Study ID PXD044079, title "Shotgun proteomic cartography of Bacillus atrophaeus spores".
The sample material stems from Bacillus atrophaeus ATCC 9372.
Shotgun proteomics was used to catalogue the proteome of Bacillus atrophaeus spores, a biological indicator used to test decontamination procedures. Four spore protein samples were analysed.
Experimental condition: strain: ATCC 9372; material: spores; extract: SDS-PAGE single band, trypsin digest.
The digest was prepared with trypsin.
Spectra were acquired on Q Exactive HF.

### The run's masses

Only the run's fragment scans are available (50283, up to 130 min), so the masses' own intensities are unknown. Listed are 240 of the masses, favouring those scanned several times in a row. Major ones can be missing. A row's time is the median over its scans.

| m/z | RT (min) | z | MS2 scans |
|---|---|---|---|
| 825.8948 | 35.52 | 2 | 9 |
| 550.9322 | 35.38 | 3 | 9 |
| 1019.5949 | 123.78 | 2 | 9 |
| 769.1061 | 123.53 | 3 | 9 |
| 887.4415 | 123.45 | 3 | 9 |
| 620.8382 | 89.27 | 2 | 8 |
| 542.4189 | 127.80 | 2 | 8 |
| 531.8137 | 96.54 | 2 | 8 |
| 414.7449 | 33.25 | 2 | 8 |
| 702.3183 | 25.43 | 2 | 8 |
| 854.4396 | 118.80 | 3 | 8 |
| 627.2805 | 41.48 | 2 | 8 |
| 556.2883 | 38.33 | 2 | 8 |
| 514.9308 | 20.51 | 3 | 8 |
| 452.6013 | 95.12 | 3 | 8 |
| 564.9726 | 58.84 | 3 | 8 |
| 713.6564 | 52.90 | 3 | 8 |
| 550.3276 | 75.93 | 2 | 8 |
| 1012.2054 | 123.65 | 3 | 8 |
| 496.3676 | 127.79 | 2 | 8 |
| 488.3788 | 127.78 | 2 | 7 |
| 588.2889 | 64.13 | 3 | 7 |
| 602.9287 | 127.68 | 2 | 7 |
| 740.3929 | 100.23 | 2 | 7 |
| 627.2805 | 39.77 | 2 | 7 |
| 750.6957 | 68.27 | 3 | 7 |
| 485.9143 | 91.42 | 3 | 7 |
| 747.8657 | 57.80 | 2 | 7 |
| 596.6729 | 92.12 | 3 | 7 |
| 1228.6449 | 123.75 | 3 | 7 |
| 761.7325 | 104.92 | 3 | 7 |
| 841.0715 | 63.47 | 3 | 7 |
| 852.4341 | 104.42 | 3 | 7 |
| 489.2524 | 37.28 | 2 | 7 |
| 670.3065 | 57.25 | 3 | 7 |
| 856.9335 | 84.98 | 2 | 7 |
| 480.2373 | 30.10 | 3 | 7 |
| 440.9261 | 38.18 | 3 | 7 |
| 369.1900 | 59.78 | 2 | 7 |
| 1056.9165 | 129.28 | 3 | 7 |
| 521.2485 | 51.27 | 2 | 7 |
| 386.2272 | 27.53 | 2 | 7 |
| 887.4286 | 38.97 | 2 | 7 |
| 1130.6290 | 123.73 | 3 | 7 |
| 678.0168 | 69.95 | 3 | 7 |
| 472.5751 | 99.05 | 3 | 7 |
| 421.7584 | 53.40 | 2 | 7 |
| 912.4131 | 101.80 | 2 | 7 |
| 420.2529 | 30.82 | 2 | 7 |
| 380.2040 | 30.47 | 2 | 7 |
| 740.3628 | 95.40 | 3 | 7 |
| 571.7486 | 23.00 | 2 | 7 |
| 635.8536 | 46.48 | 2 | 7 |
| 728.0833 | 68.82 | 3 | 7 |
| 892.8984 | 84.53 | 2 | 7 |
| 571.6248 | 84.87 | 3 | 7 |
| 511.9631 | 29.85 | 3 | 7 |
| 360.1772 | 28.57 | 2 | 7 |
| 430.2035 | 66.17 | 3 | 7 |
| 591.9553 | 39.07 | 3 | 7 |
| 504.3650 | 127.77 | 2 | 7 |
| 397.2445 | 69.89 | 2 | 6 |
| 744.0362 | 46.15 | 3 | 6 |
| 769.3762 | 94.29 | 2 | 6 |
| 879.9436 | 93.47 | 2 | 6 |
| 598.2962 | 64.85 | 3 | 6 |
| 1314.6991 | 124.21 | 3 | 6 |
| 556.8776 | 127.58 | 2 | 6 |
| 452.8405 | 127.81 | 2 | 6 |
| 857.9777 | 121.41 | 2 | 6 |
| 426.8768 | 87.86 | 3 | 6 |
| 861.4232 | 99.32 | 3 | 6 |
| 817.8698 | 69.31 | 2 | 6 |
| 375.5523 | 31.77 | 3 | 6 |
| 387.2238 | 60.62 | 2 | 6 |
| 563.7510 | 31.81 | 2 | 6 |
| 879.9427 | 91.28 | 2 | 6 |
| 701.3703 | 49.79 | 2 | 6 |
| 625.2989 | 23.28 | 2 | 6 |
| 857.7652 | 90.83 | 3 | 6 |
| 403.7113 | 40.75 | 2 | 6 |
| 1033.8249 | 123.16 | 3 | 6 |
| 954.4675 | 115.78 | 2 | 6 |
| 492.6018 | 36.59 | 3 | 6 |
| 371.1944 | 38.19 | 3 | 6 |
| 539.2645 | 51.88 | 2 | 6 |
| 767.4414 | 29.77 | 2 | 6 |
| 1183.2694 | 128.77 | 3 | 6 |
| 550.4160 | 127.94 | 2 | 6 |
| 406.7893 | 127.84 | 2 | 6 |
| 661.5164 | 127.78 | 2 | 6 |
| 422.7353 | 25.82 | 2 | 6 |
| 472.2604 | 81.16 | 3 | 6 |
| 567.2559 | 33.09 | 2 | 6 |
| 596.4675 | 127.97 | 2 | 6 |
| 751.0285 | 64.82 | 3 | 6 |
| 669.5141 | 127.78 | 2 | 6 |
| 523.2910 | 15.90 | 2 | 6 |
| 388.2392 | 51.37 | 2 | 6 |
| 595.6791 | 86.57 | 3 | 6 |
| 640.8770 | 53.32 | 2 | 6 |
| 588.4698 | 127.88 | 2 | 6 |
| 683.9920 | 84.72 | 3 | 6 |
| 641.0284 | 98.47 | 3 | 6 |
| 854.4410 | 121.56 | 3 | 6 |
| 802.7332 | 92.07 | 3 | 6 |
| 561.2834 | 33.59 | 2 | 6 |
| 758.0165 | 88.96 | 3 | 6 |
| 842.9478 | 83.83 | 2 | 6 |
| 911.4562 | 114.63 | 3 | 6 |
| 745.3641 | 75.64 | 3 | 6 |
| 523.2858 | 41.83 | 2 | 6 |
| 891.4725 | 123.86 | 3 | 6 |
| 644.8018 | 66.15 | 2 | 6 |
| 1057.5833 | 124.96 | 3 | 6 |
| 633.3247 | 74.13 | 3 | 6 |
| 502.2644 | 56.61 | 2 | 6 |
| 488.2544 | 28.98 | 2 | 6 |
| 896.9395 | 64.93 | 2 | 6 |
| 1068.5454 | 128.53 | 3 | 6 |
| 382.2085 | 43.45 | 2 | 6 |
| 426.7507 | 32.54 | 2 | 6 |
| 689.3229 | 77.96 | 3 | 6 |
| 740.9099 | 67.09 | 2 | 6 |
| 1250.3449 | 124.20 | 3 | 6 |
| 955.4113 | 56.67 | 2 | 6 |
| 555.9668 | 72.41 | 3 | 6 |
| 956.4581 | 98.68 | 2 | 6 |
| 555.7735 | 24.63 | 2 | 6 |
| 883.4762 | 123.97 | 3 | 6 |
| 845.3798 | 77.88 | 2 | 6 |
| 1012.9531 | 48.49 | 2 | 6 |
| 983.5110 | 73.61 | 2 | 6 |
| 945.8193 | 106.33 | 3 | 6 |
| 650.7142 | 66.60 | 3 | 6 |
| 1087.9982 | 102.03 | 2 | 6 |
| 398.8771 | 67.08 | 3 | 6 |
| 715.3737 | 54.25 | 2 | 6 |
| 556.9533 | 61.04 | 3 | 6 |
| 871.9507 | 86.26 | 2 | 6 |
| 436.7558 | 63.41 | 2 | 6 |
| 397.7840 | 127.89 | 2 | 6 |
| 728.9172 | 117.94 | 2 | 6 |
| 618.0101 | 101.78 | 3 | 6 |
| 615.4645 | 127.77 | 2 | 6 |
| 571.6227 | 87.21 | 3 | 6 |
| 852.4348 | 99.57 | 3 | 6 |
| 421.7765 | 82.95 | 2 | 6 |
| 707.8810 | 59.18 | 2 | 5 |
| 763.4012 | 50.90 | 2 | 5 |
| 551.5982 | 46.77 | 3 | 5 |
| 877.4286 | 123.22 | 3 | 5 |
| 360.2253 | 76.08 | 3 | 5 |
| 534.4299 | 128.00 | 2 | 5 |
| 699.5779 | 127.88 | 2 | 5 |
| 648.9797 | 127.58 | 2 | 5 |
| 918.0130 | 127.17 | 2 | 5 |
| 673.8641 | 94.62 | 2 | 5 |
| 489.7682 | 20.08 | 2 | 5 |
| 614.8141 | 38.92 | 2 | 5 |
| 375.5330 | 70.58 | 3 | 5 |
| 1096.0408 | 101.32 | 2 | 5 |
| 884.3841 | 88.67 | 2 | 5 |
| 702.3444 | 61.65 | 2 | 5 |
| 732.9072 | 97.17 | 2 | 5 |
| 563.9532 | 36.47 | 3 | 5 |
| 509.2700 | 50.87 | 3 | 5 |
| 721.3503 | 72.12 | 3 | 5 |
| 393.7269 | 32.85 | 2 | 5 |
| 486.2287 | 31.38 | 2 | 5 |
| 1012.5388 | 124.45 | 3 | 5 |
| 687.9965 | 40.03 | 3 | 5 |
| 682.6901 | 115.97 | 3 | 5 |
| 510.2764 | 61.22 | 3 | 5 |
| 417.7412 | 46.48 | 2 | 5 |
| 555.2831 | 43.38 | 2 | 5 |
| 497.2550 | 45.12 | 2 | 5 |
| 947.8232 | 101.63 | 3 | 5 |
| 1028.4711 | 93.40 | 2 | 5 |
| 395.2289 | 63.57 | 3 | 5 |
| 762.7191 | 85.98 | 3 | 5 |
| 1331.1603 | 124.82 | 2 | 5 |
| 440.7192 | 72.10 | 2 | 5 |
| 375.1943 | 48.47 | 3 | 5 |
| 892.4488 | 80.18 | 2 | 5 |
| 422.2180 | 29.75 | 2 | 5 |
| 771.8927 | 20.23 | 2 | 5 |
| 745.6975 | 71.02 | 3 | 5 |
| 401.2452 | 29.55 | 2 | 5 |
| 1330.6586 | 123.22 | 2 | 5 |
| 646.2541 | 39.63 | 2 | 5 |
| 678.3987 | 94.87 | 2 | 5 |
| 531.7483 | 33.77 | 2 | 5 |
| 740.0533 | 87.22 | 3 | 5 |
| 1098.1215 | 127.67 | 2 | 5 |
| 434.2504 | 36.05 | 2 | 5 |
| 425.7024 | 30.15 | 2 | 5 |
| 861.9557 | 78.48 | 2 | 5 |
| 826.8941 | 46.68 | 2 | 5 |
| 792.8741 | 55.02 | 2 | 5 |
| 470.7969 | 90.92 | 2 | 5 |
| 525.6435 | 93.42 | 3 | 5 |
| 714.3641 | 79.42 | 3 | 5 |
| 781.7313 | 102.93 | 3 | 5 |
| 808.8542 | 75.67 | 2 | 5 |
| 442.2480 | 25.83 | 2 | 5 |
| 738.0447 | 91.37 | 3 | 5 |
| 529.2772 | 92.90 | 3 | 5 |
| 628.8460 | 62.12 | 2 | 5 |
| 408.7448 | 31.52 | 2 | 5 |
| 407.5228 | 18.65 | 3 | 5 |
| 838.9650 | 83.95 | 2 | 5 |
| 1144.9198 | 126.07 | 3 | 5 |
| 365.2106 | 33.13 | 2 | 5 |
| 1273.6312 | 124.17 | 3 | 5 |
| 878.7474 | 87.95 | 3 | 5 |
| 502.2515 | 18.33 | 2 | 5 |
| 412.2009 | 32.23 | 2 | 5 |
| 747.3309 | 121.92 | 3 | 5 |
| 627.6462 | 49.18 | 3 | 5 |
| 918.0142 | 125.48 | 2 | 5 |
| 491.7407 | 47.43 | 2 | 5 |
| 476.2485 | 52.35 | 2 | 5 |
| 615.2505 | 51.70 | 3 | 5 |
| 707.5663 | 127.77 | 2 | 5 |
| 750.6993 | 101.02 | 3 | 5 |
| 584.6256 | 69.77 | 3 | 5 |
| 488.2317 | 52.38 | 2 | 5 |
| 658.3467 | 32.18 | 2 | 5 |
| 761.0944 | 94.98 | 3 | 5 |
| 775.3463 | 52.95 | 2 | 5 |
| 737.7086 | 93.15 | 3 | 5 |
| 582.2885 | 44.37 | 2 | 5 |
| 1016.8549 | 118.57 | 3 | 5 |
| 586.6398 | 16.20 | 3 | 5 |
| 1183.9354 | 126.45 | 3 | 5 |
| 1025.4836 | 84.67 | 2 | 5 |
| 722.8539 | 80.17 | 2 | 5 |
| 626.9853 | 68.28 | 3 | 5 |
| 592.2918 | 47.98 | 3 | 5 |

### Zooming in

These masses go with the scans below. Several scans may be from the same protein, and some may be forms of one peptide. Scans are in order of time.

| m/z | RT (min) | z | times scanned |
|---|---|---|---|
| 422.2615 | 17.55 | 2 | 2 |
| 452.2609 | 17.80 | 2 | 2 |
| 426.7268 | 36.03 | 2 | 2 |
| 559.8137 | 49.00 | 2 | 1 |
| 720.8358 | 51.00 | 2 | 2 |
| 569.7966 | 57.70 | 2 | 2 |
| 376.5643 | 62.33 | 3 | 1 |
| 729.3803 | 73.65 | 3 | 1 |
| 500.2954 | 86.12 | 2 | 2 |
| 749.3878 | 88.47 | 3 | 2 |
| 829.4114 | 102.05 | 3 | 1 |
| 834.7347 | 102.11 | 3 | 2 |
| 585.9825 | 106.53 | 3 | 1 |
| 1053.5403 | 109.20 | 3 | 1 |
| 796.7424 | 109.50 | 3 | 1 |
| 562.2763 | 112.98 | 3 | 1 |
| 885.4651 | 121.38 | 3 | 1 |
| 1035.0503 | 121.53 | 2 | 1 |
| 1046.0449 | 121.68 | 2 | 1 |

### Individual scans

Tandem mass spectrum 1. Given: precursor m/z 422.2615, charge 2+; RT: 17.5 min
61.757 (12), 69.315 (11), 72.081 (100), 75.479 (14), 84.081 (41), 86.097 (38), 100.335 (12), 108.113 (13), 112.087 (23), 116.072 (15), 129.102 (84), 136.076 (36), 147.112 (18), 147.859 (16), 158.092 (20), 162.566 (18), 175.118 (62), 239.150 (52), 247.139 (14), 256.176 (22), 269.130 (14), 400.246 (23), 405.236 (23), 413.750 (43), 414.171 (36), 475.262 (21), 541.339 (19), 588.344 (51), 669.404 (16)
Peptide call: VRLTAQR (98%)
Source protein: DNA-directed RNA polymerase subunit alpha (rpoA, A0ABM5M3N7)
Peak annotations: y(1) at 175.118, y(4) at 475.262, y(5) at 588.344, b(2) at 256.176, b(5) at 541.339, b(6) at 669.404, y(1)-NH3 at 158.092, b(2)-NH3 at 239.150, parent-NH3++ at 413.750, imm. V at 72.081, imm. L/I at 86.097, imm. R-NH3 at 112.087

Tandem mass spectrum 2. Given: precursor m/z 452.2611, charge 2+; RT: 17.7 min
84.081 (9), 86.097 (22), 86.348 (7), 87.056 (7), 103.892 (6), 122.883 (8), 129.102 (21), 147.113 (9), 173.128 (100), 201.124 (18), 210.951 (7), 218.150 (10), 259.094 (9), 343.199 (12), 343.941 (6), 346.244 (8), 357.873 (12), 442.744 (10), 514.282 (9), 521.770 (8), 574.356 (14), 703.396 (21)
Peptide call: SLEEVKAK (99%)
Source protein: DNA-directed RNA polymerase subunit alpha (rpoA, A0ABM5M3N7)
Peak annotations: y(1) at 147.113, y(2) at 218.150, y(3) at 346.244, y(5) at 574.356, y(6) at 703.396, b(2) at 201.124, y(1)-H2O at 129.102, y(6)-H2O++ at 343.199, a(2) at 173.128, EE internal at 259.094, imm. K-NH3 at 84.081, imm. L/I at 86.097

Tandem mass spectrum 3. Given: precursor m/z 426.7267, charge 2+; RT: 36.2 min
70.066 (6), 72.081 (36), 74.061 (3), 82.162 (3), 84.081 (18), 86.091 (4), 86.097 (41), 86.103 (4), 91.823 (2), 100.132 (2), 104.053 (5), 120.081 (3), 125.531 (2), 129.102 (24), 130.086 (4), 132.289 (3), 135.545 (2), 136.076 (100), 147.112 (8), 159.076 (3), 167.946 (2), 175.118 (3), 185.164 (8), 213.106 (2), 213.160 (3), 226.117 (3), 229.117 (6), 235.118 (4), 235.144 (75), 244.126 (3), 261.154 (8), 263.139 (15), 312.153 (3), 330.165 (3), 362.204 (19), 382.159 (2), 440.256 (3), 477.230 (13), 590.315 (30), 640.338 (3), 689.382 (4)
Peptide call: YVIDTNK (99%)
Source protein: Knr4/Smi1-like domain-containing protein (BATR1942_08120, A0ABM5LY12)
Peak annotations: y(1) at 147.112, y(2) at 261.154, y(3) at 362.204, y(4) at 477.230, y(5) at 590.315, y(6) at 689.382, b(2) at 263.139, y(1)-H2O at 129.102, y(1)-NH3 at 130.086, y(2)-NH3 at 244.126, a(2) at 235.144, VI-CO internal at 185.164, VI internal at 213.160, ID internal at 229.117, IDT-H2O internal at 312.153, IDT internal at 330.165, imm. V at 72.081, imm. T at 74.061, imm. K-NH3 at 84.081, imm. L/I at 86.097, imm. Y at 136.076

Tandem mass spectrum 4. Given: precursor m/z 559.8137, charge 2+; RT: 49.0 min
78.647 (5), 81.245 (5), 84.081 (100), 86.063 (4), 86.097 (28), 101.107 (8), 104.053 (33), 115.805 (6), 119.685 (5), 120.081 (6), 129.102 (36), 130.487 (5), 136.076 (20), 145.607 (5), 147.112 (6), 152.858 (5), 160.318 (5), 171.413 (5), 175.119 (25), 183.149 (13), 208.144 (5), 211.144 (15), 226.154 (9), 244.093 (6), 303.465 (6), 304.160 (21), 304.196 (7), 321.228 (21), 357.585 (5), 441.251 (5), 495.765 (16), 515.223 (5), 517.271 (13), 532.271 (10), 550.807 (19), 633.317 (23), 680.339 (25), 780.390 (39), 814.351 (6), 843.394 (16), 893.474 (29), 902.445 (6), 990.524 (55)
Peptide call: KPLFTVEER (99%)
Source protein: Phosphopantetheine adenylyltransferase (coaD, A0ABN3ZAN8)
Peak annotations: y(1) at 175.119, y(2) at 304.160, y(4) at 532.271, y(5) at 633.317, y(6) at 780.390, y(7) at 893.474, y(8) at 990.524, y(8)++ at 495.765, b(2) at 226.154, b(2)-H2O at 208.144, b(3)-H2O at 321.228, a(1) at 101.107, parent-H2O++ at 550.807, PL-CO internal at 183.149, PL internal at 211.144, imm. K-NH3 at 84.081, imm. L/I at 86.097, imm. F at 120.081

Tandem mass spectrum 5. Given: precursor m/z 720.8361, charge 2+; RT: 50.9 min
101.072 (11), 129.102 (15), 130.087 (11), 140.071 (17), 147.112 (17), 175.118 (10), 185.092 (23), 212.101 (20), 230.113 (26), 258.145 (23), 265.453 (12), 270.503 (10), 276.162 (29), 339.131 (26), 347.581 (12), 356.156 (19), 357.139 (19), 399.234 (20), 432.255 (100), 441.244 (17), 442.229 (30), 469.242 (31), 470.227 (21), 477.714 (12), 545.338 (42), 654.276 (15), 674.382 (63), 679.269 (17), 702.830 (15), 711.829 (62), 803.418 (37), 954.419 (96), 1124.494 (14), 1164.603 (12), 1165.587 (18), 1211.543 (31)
Peptide call: unknown

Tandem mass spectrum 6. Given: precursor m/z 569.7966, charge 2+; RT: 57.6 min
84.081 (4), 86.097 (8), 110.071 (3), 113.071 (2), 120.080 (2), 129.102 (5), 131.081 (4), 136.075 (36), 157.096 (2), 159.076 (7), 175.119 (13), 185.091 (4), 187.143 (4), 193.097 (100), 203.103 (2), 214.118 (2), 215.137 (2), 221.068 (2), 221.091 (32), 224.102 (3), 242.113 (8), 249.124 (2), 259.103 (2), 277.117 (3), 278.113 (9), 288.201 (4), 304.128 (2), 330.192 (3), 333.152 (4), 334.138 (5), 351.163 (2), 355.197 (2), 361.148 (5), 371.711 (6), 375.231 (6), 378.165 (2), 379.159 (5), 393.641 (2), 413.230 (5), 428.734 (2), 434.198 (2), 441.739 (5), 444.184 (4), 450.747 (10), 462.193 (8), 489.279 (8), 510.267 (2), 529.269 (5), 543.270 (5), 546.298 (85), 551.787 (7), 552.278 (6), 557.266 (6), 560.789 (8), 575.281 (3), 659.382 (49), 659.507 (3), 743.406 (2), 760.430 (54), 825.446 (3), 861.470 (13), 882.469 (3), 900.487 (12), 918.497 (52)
Peptide call: GYGTTLGNSLR (99%)
Source protein: DNA-directed RNA polymerase subunit alpha (rpoA, A0ABM5M3N7)
Peak annotations: y(1) at 175.119, y(2) at 288.201, y(3) at 375.231, y(4) at 489.279, y(5) at 546.298, y(6) at 659.382, y(6)++ at 330.192, y(7) at 760.430, y(8) at 861.470, y(9) at 918.497, b(2) at 221.091, b(3) at 278.113, b(4) at 379.159, y(5)-NH3 at 529.269, y(7)-NH3 at 743.406, y(7)-H2O++ at 371.711, y(9)-H2O at 900.487, y(9)-H2O++ at 450.747, b(4)-H2O at 361.148, b(5)-H2O at 462.193, b(6)-H2O at 575.281, a(2) at 193.097, a(4) at 351.163, parent-H2O++ at 560.789, GT-CO internal at 131.081, GT internal at 159.076, TT-H2O internal at 185.091, TL-CO internal at 187.143, TT internal at 203.103, TL internal at 215.137, GNS internal at 259.103, imm. L/I at 86.097, imm. Y at 136.075

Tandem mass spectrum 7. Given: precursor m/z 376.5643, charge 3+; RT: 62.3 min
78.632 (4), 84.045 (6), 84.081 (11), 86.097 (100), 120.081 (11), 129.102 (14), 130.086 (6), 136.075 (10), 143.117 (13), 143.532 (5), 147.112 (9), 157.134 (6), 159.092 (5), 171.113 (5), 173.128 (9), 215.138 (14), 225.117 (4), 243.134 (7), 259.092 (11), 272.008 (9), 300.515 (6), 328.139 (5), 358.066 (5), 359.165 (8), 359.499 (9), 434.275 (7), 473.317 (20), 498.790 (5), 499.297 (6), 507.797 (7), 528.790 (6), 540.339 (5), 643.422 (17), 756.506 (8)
Peptide call: LEELGLGLRK (99%)
Source protein: DNA-directed RNA polymerase subunit alpha (rpoA, A0ABM5M3N7)
Peak annotations: y(1) at 147.112, y(4) at 473.317, y(6) at 643.422, y(7) at 756.506, y(9)++ at 507.797, b(2) at 243.134, y(1)-H2O at 129.102, y(1)-NH3 at 130.086, y(8)-H2O++ at 434.275, y(9)-H2O++ at 498.790, a(2) at 215.138, LG-CO internal at 143.117, LG internal at 171.113, EE internal at 259.092, imm. E-H2O at 84.045, imm. K-NH3 at 84.081, imm. L/I at 86.097

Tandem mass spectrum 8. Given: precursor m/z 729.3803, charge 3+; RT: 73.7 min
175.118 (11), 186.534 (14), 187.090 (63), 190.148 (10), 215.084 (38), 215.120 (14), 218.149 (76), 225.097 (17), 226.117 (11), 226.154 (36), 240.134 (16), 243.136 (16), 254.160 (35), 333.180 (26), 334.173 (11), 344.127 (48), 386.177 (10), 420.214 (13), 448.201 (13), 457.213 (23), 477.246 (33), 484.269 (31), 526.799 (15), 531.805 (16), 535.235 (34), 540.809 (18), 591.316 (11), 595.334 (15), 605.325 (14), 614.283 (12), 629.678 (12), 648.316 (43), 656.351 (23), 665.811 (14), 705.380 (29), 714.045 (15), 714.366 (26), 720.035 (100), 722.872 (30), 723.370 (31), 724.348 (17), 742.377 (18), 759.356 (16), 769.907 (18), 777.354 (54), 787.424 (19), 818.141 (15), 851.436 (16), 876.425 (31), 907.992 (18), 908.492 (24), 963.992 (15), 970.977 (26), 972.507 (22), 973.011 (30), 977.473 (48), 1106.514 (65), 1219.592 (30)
Peptide call: M(ox)IE(-h2o)IEKPKIETVEISDDAK (75%)
Source protein: DNA-directed RNA polymerase subunit alpha (rpoA, A0ABM5M3N7), if the peptide is right
Peak annotations: y(2) at 218.149, y(3) at 333.180, y(4) at 448.201, y(5) at 535.235, y(6) at 648.316, y(7) at 777.354, y(8) at 876.425, y(9) at 977.473, y(10) at 1106.514, y(11) at 1219.592, y(13)++ at 722.872, y(15)++ at 851.436, y(16)++ at 907.992, b(5) at 614.283, b(6) at 742.377, b(7)++ at 420.214, b(8)++ at 484.269, b(9)++ at 540.809, b(10)++ at 605.325, b(12)++ at 705.380, b(13)++ at 769.907, y(7)-H2O at 759.356, y(13)-NH3++ at 714.366, b(9)-H2O++ at 531.805, parent-H2O+++ at 723.370, KP internal at 226.154, y(16)++ M+1 at 908.492

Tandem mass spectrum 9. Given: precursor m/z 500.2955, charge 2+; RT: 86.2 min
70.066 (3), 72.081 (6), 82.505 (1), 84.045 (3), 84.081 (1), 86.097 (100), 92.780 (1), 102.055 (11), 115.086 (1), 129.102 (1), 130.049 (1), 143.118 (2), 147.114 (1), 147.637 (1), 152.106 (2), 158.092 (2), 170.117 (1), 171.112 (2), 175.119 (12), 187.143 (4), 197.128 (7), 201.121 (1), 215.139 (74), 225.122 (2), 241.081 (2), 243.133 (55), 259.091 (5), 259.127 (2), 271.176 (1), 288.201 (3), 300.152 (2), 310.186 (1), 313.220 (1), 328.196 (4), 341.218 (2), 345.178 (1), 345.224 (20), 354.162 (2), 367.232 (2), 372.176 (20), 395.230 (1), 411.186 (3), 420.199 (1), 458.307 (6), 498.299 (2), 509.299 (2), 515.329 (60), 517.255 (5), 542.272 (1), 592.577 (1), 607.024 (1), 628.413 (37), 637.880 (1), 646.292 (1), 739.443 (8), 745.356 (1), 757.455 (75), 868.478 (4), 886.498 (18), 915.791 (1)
Compared with scan 7, this peptide measures about 128.09 Da lighter. The peaks in common include that scan's b(2). Shifted by that mass: scan 7's y(4) to 345.224 (y(3) here), y(6) to 515.329 (y(5) here), y(7) to 628.413 (y(6) here).
Peptide call: LEELGLGLR (99%)
Source protein: DNA-directed RNA polymerase subunit alpha (rpoA, A0ABM5M3N7)
Peak annotations: y(1) at 175.119, y(2) at 288.201, y(3) at 345.224, y(4) at 458.307, y(5) at 515.329, y(6) at 628.413, y(7) at 757.455, y(8) at 886.498, b(2) at 243.133, b(3) at 372.176, y(1)-NH3 at 158.092, y(2)-NH3 at 271.176, y(3)-NH3 at 328.196, y(5)-NH3 at 498.299, y(7)-H2O at 739.443, b(2)-H2O at 225.122, b(3)-H2O at 354.162, a(2) at 215.139, LG-CO internal at 143.118, LG internal at 171.112, EE-H2O internal at 241.081, EE internal at 259.091, LGLG internal at 341.218, imm. E-H2O at 84.045, imm. L/I at 86.097, imm. E at 102.055

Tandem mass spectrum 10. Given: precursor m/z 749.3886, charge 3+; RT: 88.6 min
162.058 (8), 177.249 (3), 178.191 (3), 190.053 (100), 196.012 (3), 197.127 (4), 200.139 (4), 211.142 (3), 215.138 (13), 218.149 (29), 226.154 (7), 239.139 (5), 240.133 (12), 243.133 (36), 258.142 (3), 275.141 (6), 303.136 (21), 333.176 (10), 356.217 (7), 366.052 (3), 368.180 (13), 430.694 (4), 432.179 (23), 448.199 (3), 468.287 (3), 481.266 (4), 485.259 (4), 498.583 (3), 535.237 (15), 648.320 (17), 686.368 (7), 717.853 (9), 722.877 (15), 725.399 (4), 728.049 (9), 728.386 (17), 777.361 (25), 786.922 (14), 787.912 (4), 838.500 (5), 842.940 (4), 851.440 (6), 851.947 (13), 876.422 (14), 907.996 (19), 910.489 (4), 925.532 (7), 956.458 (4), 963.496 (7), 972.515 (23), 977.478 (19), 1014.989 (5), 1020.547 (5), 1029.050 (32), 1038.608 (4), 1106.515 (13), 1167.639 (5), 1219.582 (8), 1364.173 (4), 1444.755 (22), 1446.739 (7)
Peptide call: (ac)-M(ox)IEIEKPKIETVEISDDAK (99%)
Source protein: DNA-directed RNA polymerase subunit alpha (rpoA, A0ABM5M3N7)
Peak annotations: y(2) at 218.149, y(3) at 333.176, y(4) at 448.199, y(5) at 535.237, y(6) at 648.320, y(7) at 777.361, y(8) at 876.422, y(9) at 977.478, y(10) at 1106.515, y(11) at 1219.582, y(13) at 1444.755, y(13)++ at 722.877, y(14)++ at 786.922, y(15)++ at 851.440, y(16)++ at 907.996, y(17)++ at 972.515, y(18)++ at 1029.050, y(18)+++ at 686.368, b(1) at 190.053, b(2) at 303.136, b(3) at 432.179, b(17)++ at 1014.989, y(2)-H2O at 200.139, y(15)-NH3++ at 842.940, y(17)-H2O++ at 963.496, y(18)-NH3++ at 1020.547, b(2)-CH4SO at 239.139, b(3)-CH4SO at 368.180, b(4)-CH4SO at 481.266, a(1) at 162.058, a(2) at 275.141, parent-CH4SO+++ at 728.049, IE-CO internal at 215.138, KP internal at 226.154, EK-H2O internal at 240.133, IE internal at 243.133, EK internal at 258.142, IEI internal at 356.217, IEIE internal at 485.259, parent-CH4SO+++ M+1 at 728.386

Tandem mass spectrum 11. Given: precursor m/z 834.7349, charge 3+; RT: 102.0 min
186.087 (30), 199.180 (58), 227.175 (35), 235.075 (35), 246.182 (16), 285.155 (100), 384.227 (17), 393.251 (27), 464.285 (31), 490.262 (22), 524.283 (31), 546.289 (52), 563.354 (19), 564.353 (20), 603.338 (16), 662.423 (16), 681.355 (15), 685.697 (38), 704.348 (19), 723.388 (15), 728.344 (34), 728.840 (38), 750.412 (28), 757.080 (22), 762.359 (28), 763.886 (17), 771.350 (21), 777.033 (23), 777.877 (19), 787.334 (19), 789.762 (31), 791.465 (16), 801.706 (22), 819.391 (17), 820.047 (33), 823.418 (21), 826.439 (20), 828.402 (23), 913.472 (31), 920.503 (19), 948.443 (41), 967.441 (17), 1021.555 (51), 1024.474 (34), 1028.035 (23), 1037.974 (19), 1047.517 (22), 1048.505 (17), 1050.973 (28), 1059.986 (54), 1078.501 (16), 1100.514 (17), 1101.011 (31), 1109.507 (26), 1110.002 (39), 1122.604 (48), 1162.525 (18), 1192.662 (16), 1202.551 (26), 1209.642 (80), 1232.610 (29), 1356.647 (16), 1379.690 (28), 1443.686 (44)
Peptide call: VGQVANYDKLTLDVWTDGSTGPK with a potassium ion in place of a proton (+37.956 Da); the site is not settled (40%)
Source protein: DNA-directed RNA polymerase subunit alpha (rpoA, A0ABM5M3N7), if the peptide is right
Peak annotations: y(6) at 546.289, y(8) at 762.359, y(9) at 948.443, y(10) at 1047.517, y(11) at 1162.525, y(17)++ at 967.441, y(18)++ at 1024.474, y(19)++ at 1059.986, y(20)++ at 1109.507, y(22)+++ at 801.706, b(3) at 285.155, b(4) at 384.227, b(13)++ at 728.344, b(14)++ at 777.877, b(19)++ at 1050.973, y(20)-H2O++ at 1100.514, y(20)-NH3++ at 1101.011, b(13)++ M+1 at 728.840, y(20)++ M+1 at 1110.002

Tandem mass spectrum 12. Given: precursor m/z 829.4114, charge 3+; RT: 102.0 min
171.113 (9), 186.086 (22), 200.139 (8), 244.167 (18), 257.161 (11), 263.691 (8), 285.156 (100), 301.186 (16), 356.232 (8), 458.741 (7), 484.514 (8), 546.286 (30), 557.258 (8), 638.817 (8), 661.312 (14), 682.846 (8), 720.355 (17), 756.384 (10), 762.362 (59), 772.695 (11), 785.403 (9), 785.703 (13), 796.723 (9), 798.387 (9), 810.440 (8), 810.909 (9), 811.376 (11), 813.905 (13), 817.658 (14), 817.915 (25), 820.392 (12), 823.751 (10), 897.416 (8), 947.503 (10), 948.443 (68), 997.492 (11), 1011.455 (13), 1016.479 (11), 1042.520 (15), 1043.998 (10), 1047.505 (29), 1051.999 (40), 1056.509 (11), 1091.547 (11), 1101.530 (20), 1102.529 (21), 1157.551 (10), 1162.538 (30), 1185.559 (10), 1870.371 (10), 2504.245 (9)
Peptide call: VGQVANYDKLTLDVWTDGSTGPK with a sodium ion in place of a proton (+21.982 Da) (unlocalised) (90%)
Source protein: DNA-directed RNA polymerase subunit alpha (rpoA, A0ABM5M3N7)
Peak annotations: y(2) at 244.167, y(3) at 301.186, y(6) at 546.286, y(7) at 661.312, y(8) at 762.362, y(9) at 948.443, y(10) at 1047.505, y(11) at 1162.538, y(18)++ at 1016.479, y(19)++ at 1051.999, y(20)++ at 1101.530, b(3) at 285.156, b(13)++ at 720.355, y(22)-NH3++ at 1185.559, a(3) at 257.161, VA internal at 171.113, GQ internal at 186.086

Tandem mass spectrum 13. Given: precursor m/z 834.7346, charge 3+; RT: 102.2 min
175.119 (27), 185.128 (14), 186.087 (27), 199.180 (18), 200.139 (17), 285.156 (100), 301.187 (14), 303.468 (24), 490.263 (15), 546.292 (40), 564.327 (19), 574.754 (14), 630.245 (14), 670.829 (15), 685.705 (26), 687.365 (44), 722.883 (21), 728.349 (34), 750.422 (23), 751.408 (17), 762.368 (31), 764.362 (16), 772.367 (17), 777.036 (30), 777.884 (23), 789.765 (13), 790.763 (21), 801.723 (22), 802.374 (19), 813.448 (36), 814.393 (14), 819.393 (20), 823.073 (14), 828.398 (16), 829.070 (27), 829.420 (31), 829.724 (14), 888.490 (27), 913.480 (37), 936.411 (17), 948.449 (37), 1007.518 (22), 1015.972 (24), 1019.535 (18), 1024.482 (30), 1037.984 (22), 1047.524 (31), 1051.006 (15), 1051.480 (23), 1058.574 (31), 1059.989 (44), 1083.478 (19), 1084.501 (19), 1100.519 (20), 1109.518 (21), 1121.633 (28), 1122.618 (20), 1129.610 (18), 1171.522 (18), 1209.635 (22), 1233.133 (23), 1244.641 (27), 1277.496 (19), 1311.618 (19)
Relative to scan 12, this peptide measures about 15.97 Da heavier. Recurring here: that scan's b(3), y(3), y(6), y(8), y(9) and y(10). Shifted by that mass, divided by the ion's charge: scan 12's b(13)++ to 728.349, y(18)++ to 1024.482, y(19)++ to 1059.989, y(20)++ to 1109.518.
Peptide call: VGQVANYDKLTLDVWTDGSTGPK, carrying a potassium ion in place of a proton (+37.956 Da) at an undetermined site (90%)
Source protein: DNA-directed RNA polymerase subunit alpha (rpoA, A0ABM5M3N7)
Peak annotations: y(3) at 301.187, y(6) at 546.292, y(8) at 762.368, y(9) at 948.449, y(10) at 1047.524, y(14)++ at 764.362, y(15)++ at 828.398, y(18)++ at 1024.482, y(19)++ at 1059.989, y(20)++ at 1109.518, b(3) at 285.156, b(13)++ at 728.349, b(14)++ at 777.884, b(19)++ at 1051.006, y(15)-H2O++ at 819.393, y(18)-NH3++ at 1015.972, y(19)-NH3++ at 1051.480, y(20)-H2O++ at 1100.519, parent-NH3+++ at 829.070

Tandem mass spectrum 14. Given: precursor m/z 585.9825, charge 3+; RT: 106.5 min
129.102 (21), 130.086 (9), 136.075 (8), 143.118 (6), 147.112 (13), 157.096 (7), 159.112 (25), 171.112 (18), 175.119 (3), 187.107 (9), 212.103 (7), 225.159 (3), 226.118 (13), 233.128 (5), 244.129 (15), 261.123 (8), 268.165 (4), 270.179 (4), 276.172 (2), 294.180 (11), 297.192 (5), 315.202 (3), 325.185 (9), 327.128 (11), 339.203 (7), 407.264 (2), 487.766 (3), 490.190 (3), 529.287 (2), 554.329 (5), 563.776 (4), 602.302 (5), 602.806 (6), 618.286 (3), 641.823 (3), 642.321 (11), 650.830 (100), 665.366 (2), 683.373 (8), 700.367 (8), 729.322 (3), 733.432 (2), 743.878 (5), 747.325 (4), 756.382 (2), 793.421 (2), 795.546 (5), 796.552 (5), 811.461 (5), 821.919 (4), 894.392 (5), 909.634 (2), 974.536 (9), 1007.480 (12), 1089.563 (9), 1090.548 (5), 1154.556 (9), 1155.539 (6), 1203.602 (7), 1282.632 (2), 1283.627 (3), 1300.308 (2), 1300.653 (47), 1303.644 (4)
Peptide call: LGVSVPNDYKEFLFK (99%)
Source protein: Knr4/Smi1-like domain-containing protein (BATR1942_08120, A0ABM5LY12)
Peak annotations: y(1) at 147.112, y(2) at 294.180, y(3) at 407.264, y(4) at 554.329, y(5) at 683.373, y(6) at 811.461, y(7) at 974.536, y(7)++ at 487.766, y(8) at 1089.563, y(9) at 1203.602, y(9)++ at 602.302, y(10) at 1300.653, y(10)++ at 650.830, y(11)++ at 700.367, y(12)++ at 743.878, y(13)++ at 793.421, y(14)++ at 821.919, b(2) at 171.112, b(3) at 270.179, y(1)-H2O at 129.102, y(1)-NH3 at 130.086, y(2)-H2O at 276.172, y(5)-H2O at 665.366, y(10)-H2O at 1282.632, y(10)-NH3 at 1283.627, y(10)-H2O++ at 641.823, y(10)-NH3++ at 642.321, b(4)-H2O at 339.203, a(2) at 143.118, GV internal at 157.096, VS-CO internal at 159.112, VS internal at 187.107, PN internal at 212.103, GVS-H2O internal at 226.118, GVS internal at 244.129, PND internal at 327.128, PNDY internal at 490.190, PNDYK internal at 618.286, PNDYKE internal at 747.325, imm. Y at 136.075, y(9)++ M+1 at 602.806

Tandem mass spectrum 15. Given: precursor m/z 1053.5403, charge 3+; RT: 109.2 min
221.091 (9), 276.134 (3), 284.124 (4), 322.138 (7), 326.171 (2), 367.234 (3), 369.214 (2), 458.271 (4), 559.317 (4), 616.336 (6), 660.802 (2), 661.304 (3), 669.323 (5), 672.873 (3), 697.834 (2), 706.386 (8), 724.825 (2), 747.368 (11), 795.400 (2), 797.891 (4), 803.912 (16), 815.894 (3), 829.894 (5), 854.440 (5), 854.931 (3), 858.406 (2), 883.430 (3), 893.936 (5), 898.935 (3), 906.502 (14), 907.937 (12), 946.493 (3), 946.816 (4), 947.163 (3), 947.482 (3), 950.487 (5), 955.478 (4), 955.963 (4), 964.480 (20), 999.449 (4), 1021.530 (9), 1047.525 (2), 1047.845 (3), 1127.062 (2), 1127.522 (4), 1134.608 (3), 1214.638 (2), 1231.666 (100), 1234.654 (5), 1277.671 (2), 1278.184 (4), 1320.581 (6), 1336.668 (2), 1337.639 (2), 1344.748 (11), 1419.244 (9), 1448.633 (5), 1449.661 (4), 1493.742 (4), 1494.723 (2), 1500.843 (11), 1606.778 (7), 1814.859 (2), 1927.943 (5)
Peptide call: GYTPADSNKRDDQPIGVIPIDSIFTPVSR (99%)
Source protein: DNA-directed RNA polymerase subunit alpha (rpoA, A0ABM5M3N7)
Peak annotations: y(4) at 458.271, y(5) at 559.317, y(6) at 706.386, y(8) at 906.502, y(9) at 1021.530, y(10) at 1134.608, y(11) at 1231.666, y(11)++ at 616.336, y(12) at 1344.748, y(12)++ at 672.873, y(14) at 1500.843, y(23)++ at 1277.671, y(26)++ at 1419.244, y(26)+++ at 946.493, b(2) at 221.091, b(3) at 322.138, b(12) at 1320.581, b(12)++ at 660.802, b(13) at 1448.633, b(13)++ at 724.825, b(15)++ at 829.894, b(16)++ at 858.406, b(17) at 1814.859, b(17)++ at 907.937, b(18) at 1927.943, b(18)++ at 964.480, b(21)++ at 1127.062, y(11)-NH3 at 1214.638, b(17)-H2O++ at 898.935, b(18)-H2O++ at 955.478, b(18)-NH3++ at 955.963, parent-H2O+++ at 1047.525, PAD internal at 284.124, PID internal at 326.171, PIGV internal at 367.234, b(12)++ M+1 at 661.304

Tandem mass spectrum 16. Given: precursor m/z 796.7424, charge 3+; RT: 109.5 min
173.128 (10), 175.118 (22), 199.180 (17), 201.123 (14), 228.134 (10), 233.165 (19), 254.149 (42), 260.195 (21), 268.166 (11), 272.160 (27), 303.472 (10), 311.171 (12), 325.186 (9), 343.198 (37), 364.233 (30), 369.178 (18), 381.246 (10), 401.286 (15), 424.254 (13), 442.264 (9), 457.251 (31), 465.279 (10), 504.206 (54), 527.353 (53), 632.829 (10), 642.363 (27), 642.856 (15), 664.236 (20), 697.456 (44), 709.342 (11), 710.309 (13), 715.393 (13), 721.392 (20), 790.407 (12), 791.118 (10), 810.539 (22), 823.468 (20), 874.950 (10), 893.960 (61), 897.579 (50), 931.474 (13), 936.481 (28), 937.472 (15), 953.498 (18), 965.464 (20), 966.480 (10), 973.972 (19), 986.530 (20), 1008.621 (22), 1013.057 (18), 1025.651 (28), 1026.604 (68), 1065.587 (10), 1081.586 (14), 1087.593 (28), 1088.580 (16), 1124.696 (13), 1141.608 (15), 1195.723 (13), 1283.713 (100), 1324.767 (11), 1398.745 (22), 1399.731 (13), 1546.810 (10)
Peptide call: ASIAVC(cam)PGSFDPVTYGHLDIIR (99%)
Source protein: Phosphopantetheine adenylyltransferase (coaD, A0ABN3ZAN8)
Peak annotations: y(1) at 175.118, y(3) at 401.286, y(7) at 823.468, y(8) at 986.530, y(9) at 1087.593, y(11) at 1283.713, y(11)++ at 642.363, y(12) at 1398.745, y(16)++ at 893.960, y(17)++ at 973.972, b(3) at 272.160, b(4) at 343.198, b(5) at 442.264, y(17)-NH3++ at 965.464, b(3)-H2O at 254.149, b(4)-H2O at 325.186, b(5)-H2O at 424.254, PGSFD internal at 504.206
Likely interfering peptide: IIHTQDDLKEAVQSLGLPAVLK [z=3] - y(2) at 260.195, b(3) at 364.233, b(4) at 465.279, y(5) at 527.353, y(7) at 697.456, y(8) at 810.539, y(9) at 897.579, b(8) at 936.481, y(11) at 1124.696

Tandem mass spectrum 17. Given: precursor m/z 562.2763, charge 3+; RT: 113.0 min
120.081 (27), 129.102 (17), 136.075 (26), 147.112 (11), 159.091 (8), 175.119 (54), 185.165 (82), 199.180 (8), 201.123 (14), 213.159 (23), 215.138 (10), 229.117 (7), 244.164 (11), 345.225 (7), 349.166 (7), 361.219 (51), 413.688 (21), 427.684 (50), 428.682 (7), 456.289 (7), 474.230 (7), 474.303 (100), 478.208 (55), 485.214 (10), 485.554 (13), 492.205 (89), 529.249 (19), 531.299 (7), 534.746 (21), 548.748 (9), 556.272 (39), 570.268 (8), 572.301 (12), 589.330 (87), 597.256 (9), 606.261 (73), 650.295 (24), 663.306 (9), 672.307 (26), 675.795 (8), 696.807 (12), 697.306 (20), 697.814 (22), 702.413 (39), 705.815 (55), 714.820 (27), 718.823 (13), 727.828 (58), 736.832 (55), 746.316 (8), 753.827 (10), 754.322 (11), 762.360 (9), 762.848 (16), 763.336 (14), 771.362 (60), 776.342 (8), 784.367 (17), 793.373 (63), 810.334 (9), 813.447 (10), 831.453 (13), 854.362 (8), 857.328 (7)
Peptide call: VLEMTIEELDLSVR plus a calcium ion in place of two protons (+37.947 Da), site not determined (90%)
Source protein: DNA-directed RNA polymerase subunit alpha (rpoA, A0ABM5M3N7)
Peak annotations: y(1) at 175.119, y(3) at 361.219, y(4) at 474.303, y(5) at 589.330, y(6) at 702.413, y(7) at 831.453, y(9)++ at 556.272, y(11)++ at 672.307, y(12)++ at 736.832, y(13)++ at 793.373, y(13)+++ at 529.249, b(2) at 213.159, b(7) at 854.362, y(4)-H2O at 456.289, y(5)-NH3 at 572.301, y(7)-H2O at 813.447, y(11)-H2O++ at 663.306, y(12)-H2O++ at 727.828, y(13)-H2O++ at 784.367, a(2) at 185.165, LS internal at 201.123, TI internal at 215.138, LD internal at 229.117

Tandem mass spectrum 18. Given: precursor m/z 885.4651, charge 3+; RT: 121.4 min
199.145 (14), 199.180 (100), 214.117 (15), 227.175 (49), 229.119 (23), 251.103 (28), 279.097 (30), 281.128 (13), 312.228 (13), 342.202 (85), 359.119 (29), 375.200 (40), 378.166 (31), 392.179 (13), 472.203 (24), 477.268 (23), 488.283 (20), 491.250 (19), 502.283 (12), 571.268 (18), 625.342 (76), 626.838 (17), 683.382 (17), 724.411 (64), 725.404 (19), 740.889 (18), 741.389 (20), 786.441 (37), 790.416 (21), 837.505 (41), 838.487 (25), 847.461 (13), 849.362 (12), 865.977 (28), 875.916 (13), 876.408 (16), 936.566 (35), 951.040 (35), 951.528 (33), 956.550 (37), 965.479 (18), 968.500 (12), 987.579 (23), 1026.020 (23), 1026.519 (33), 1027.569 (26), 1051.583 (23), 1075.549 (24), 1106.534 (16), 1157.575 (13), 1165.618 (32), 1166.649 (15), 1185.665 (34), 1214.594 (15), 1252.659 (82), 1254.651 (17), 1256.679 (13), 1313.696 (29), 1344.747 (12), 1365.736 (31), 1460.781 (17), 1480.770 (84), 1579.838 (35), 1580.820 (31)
Peptide call: LLDYVDENLVDISNDVIVHIAER (99%)
Source protein: Transcriptional antiterminator (BglG family) protein (BATR1942_04705, A0ABN3Z7U0)
Peak annotations: y(3) at 375.200, y(4) at 488.283, y(5) at 625.342, y(6) at 724.411, y(7) at 837.505, y(8) at 936.566, y(9) at 1051.583, y(10) at 1165.618, y(11) at 1252.659, y(11)++ at 626.838, y(12) at 1365.736, y(12)++ at 683.382, y(13) at 1480.770, y(13)++ at 740.889, y(14) at 1579.838, y(14)++ at 790.416, y(17)++ at 968.500, y(18)++ at 1026.020, y(21)++ at 1214.594, b(2) at 227.175, b(3) at 342.202, b(9) at 1075.549, b(10)-NH3 at 1157.575, a(2) at 199.180, LD internal at 229.119, DY-CO internal at 251.103, DY internal at 279.097, VIV internal at 312.228, DEN internal at 359.119, DYV internal at 378.166, LDY internal at 392.179, DENL internal at 472.203, LDYV internal at 491.250, y(13)++ M+1 at 741.389, y(18)++ M+1 at 1026.519

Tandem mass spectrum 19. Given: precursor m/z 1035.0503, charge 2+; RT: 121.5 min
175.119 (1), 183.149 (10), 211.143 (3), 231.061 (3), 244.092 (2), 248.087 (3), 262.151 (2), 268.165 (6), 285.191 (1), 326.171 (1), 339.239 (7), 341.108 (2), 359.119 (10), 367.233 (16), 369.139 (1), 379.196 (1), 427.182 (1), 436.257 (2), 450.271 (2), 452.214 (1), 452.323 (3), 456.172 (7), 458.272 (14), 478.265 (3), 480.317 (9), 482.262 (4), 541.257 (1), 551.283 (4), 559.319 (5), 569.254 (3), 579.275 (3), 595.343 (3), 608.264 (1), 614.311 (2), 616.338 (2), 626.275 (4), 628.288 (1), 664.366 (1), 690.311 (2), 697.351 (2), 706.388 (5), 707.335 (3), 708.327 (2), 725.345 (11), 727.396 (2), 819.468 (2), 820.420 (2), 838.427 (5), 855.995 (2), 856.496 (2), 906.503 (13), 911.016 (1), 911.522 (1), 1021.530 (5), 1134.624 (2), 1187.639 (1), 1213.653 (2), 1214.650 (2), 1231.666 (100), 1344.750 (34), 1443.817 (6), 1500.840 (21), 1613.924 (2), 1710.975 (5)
Relative to scan 15, the neutral mass is about 1089.51 Da lighter. Shared peaks include that scan's y(6), y(8), y(9), y(10), y(11), y(11)++, y(12) and y(14). Moved by the same mass: that scan's b(12) to 231.061 (b(2) here), b(13) to 359.119 (b(3) here), b(17) to 725.345 (b(7) here), b(18) to 838.427 (b(8) here).
Peptide call: DDQPIGVIPIDSIFTPVSR (99%)
Source protein: DNA-directed RNA polymerase subunit alpha (rpoA, A0ABM5M3N7)
Peak annotations: y(1) at 175.119, y(2) at 262.151, y(4) at 458.272, y(5) at 559.319, y(6) at 706.388, y(7) at 819.468, y(8) at 906.503, y(9) at 1021.530, y(10) at 1134.624, y(11) at 1231.666, y(11)++ at 616.338, y(12) at 1344.750, y(13) at 1443.817, y(14) at 1500.840, y(15) at 1613.924, y(16) at 1710.975, y(16)++ at 855.995, b(2) at 231.061, b(3) at 359.119, b(4) at 456.172, b(5) at 569.254, b(6) at 626.275, b(7) at 725.345, b(8) at 838.427, y(11)-H2O at 1213.653, y(11)-NH3 at 1214.650, y(12)-NH3++ at 664.366, y(17)-H2O++ at 911.016, b(3)-H2O at 341.108, b(6)-H2O at 608.264, b(7)-H2O at 707.335, b(8)-H2O at 820.420, a(5) at 541.257, a(7) at 697.351, PI-CO internal at 183.149, PI internal at 211.143, DQ internal at 244.092, PIG internal at 268.165, PID internal at 326.171, PIGV internal at 367.233, PIGVI internal at 480.317, y(16)++ M+1 at 856.496, y(17)-H2O++ M+1 at 911.522

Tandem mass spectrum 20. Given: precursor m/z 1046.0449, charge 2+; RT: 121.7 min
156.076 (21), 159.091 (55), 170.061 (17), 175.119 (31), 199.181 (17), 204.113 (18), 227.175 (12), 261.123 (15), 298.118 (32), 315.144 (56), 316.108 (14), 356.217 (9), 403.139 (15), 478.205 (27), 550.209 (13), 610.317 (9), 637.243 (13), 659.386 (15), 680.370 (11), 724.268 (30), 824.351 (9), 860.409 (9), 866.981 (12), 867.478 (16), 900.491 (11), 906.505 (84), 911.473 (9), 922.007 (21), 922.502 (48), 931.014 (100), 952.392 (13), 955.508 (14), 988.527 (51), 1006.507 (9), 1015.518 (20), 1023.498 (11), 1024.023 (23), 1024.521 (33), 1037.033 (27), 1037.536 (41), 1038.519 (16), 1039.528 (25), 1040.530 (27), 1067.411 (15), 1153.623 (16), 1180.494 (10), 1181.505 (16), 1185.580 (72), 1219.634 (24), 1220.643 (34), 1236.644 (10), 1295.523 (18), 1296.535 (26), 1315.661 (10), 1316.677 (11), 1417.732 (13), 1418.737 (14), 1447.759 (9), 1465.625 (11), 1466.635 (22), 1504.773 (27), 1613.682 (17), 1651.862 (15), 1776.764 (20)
Peptide call: no peptide assigned

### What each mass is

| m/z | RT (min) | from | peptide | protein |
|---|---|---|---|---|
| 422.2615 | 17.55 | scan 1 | VRLTAQR | rpoA |
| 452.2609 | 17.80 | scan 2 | SLEEVKAK | rpoA |
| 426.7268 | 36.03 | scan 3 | YVIDTNK | Knr4/Smi1-like domain-containing protein (A0ABM5LY12) |
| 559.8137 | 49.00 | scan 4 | KPLFTVEER | coaD |
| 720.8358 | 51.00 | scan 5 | no label | - |
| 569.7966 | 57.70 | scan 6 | GYGTTLGNSLR | rpoA |
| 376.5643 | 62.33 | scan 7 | LEELGLGLRK | rpoA |
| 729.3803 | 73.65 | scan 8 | M(ox)IE(-h2o)IEKPKIETVEISDDAK (uncertain) | rpoA, if the peptide is right |
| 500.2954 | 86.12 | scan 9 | LEELGLGLR | rpoA |
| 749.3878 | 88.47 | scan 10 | (ac)-M(ox)IEIEKPKIETVEISDDAK | rpoA |
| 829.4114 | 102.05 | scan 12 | VGQVANYDKLTLDVWTDGSTGPK plus a sodium ion in place of a proton (+21.982 Da), site not determined | rpoA |
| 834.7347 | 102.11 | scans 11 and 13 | VGQVANYDKLTLDVWTDGSTGPK, carrying a potassium ion in place of a proton (+37.956 Da) at an undetermined site | rpoA |
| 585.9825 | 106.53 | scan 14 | LGVSVPNDYKEFLFK | Knr4/Smi1-like domain-containing protein (A0ABM5LY12) |
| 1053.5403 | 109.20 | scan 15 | GYTPADSNKRDDQPIGVIPIDSIFTPVSR | rpoA |
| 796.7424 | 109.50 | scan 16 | ASIAVC(cam)PGSFDPVTYGHLDIIR | coaD |
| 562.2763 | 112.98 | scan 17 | VLEMTIEELDLSVR and a calcium ion in place of two protons (+37.947 Da), position not fixed by the fragments | rpoA |
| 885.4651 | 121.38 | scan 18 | LLDYVDENLVDISNDVIVHIAER | Transcriptional antiterminator (BglG family) protein (A0ABN3Z7U0) |
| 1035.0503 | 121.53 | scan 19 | DDQPIGVIPIDSIFTPVSR | rpoA |
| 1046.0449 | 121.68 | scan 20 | no label | - |

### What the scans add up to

- Scans 1, 2, 6, 7, 9, 10, 12, 13, 15, 17 and 19: 10 peptides of DNA-directed RNA polymerase subunit alpha (rpoA, A0ABM5M3N7). These scans cover residues 1-19, 31-41, 138-144, 147-175, 185-207, 248-261 and 295-312 of its 314 residues. Scans 8 and 11 may belong here too.
- Scans 3 and 14: 2 peptides of Knr4/Smi1-like domain-containing protein (BATR1942_08120, A0ABM5LY12). These scans cover residues 57-71 and 113-119 of its 177 residues.
- Scans 4 and 16: 2 peptides of Phosphopantetheine adenylyltransferase (coaD, A0ABN3ZAN8). These scans cover residues 2-23 and 43-51 of its 161 residues.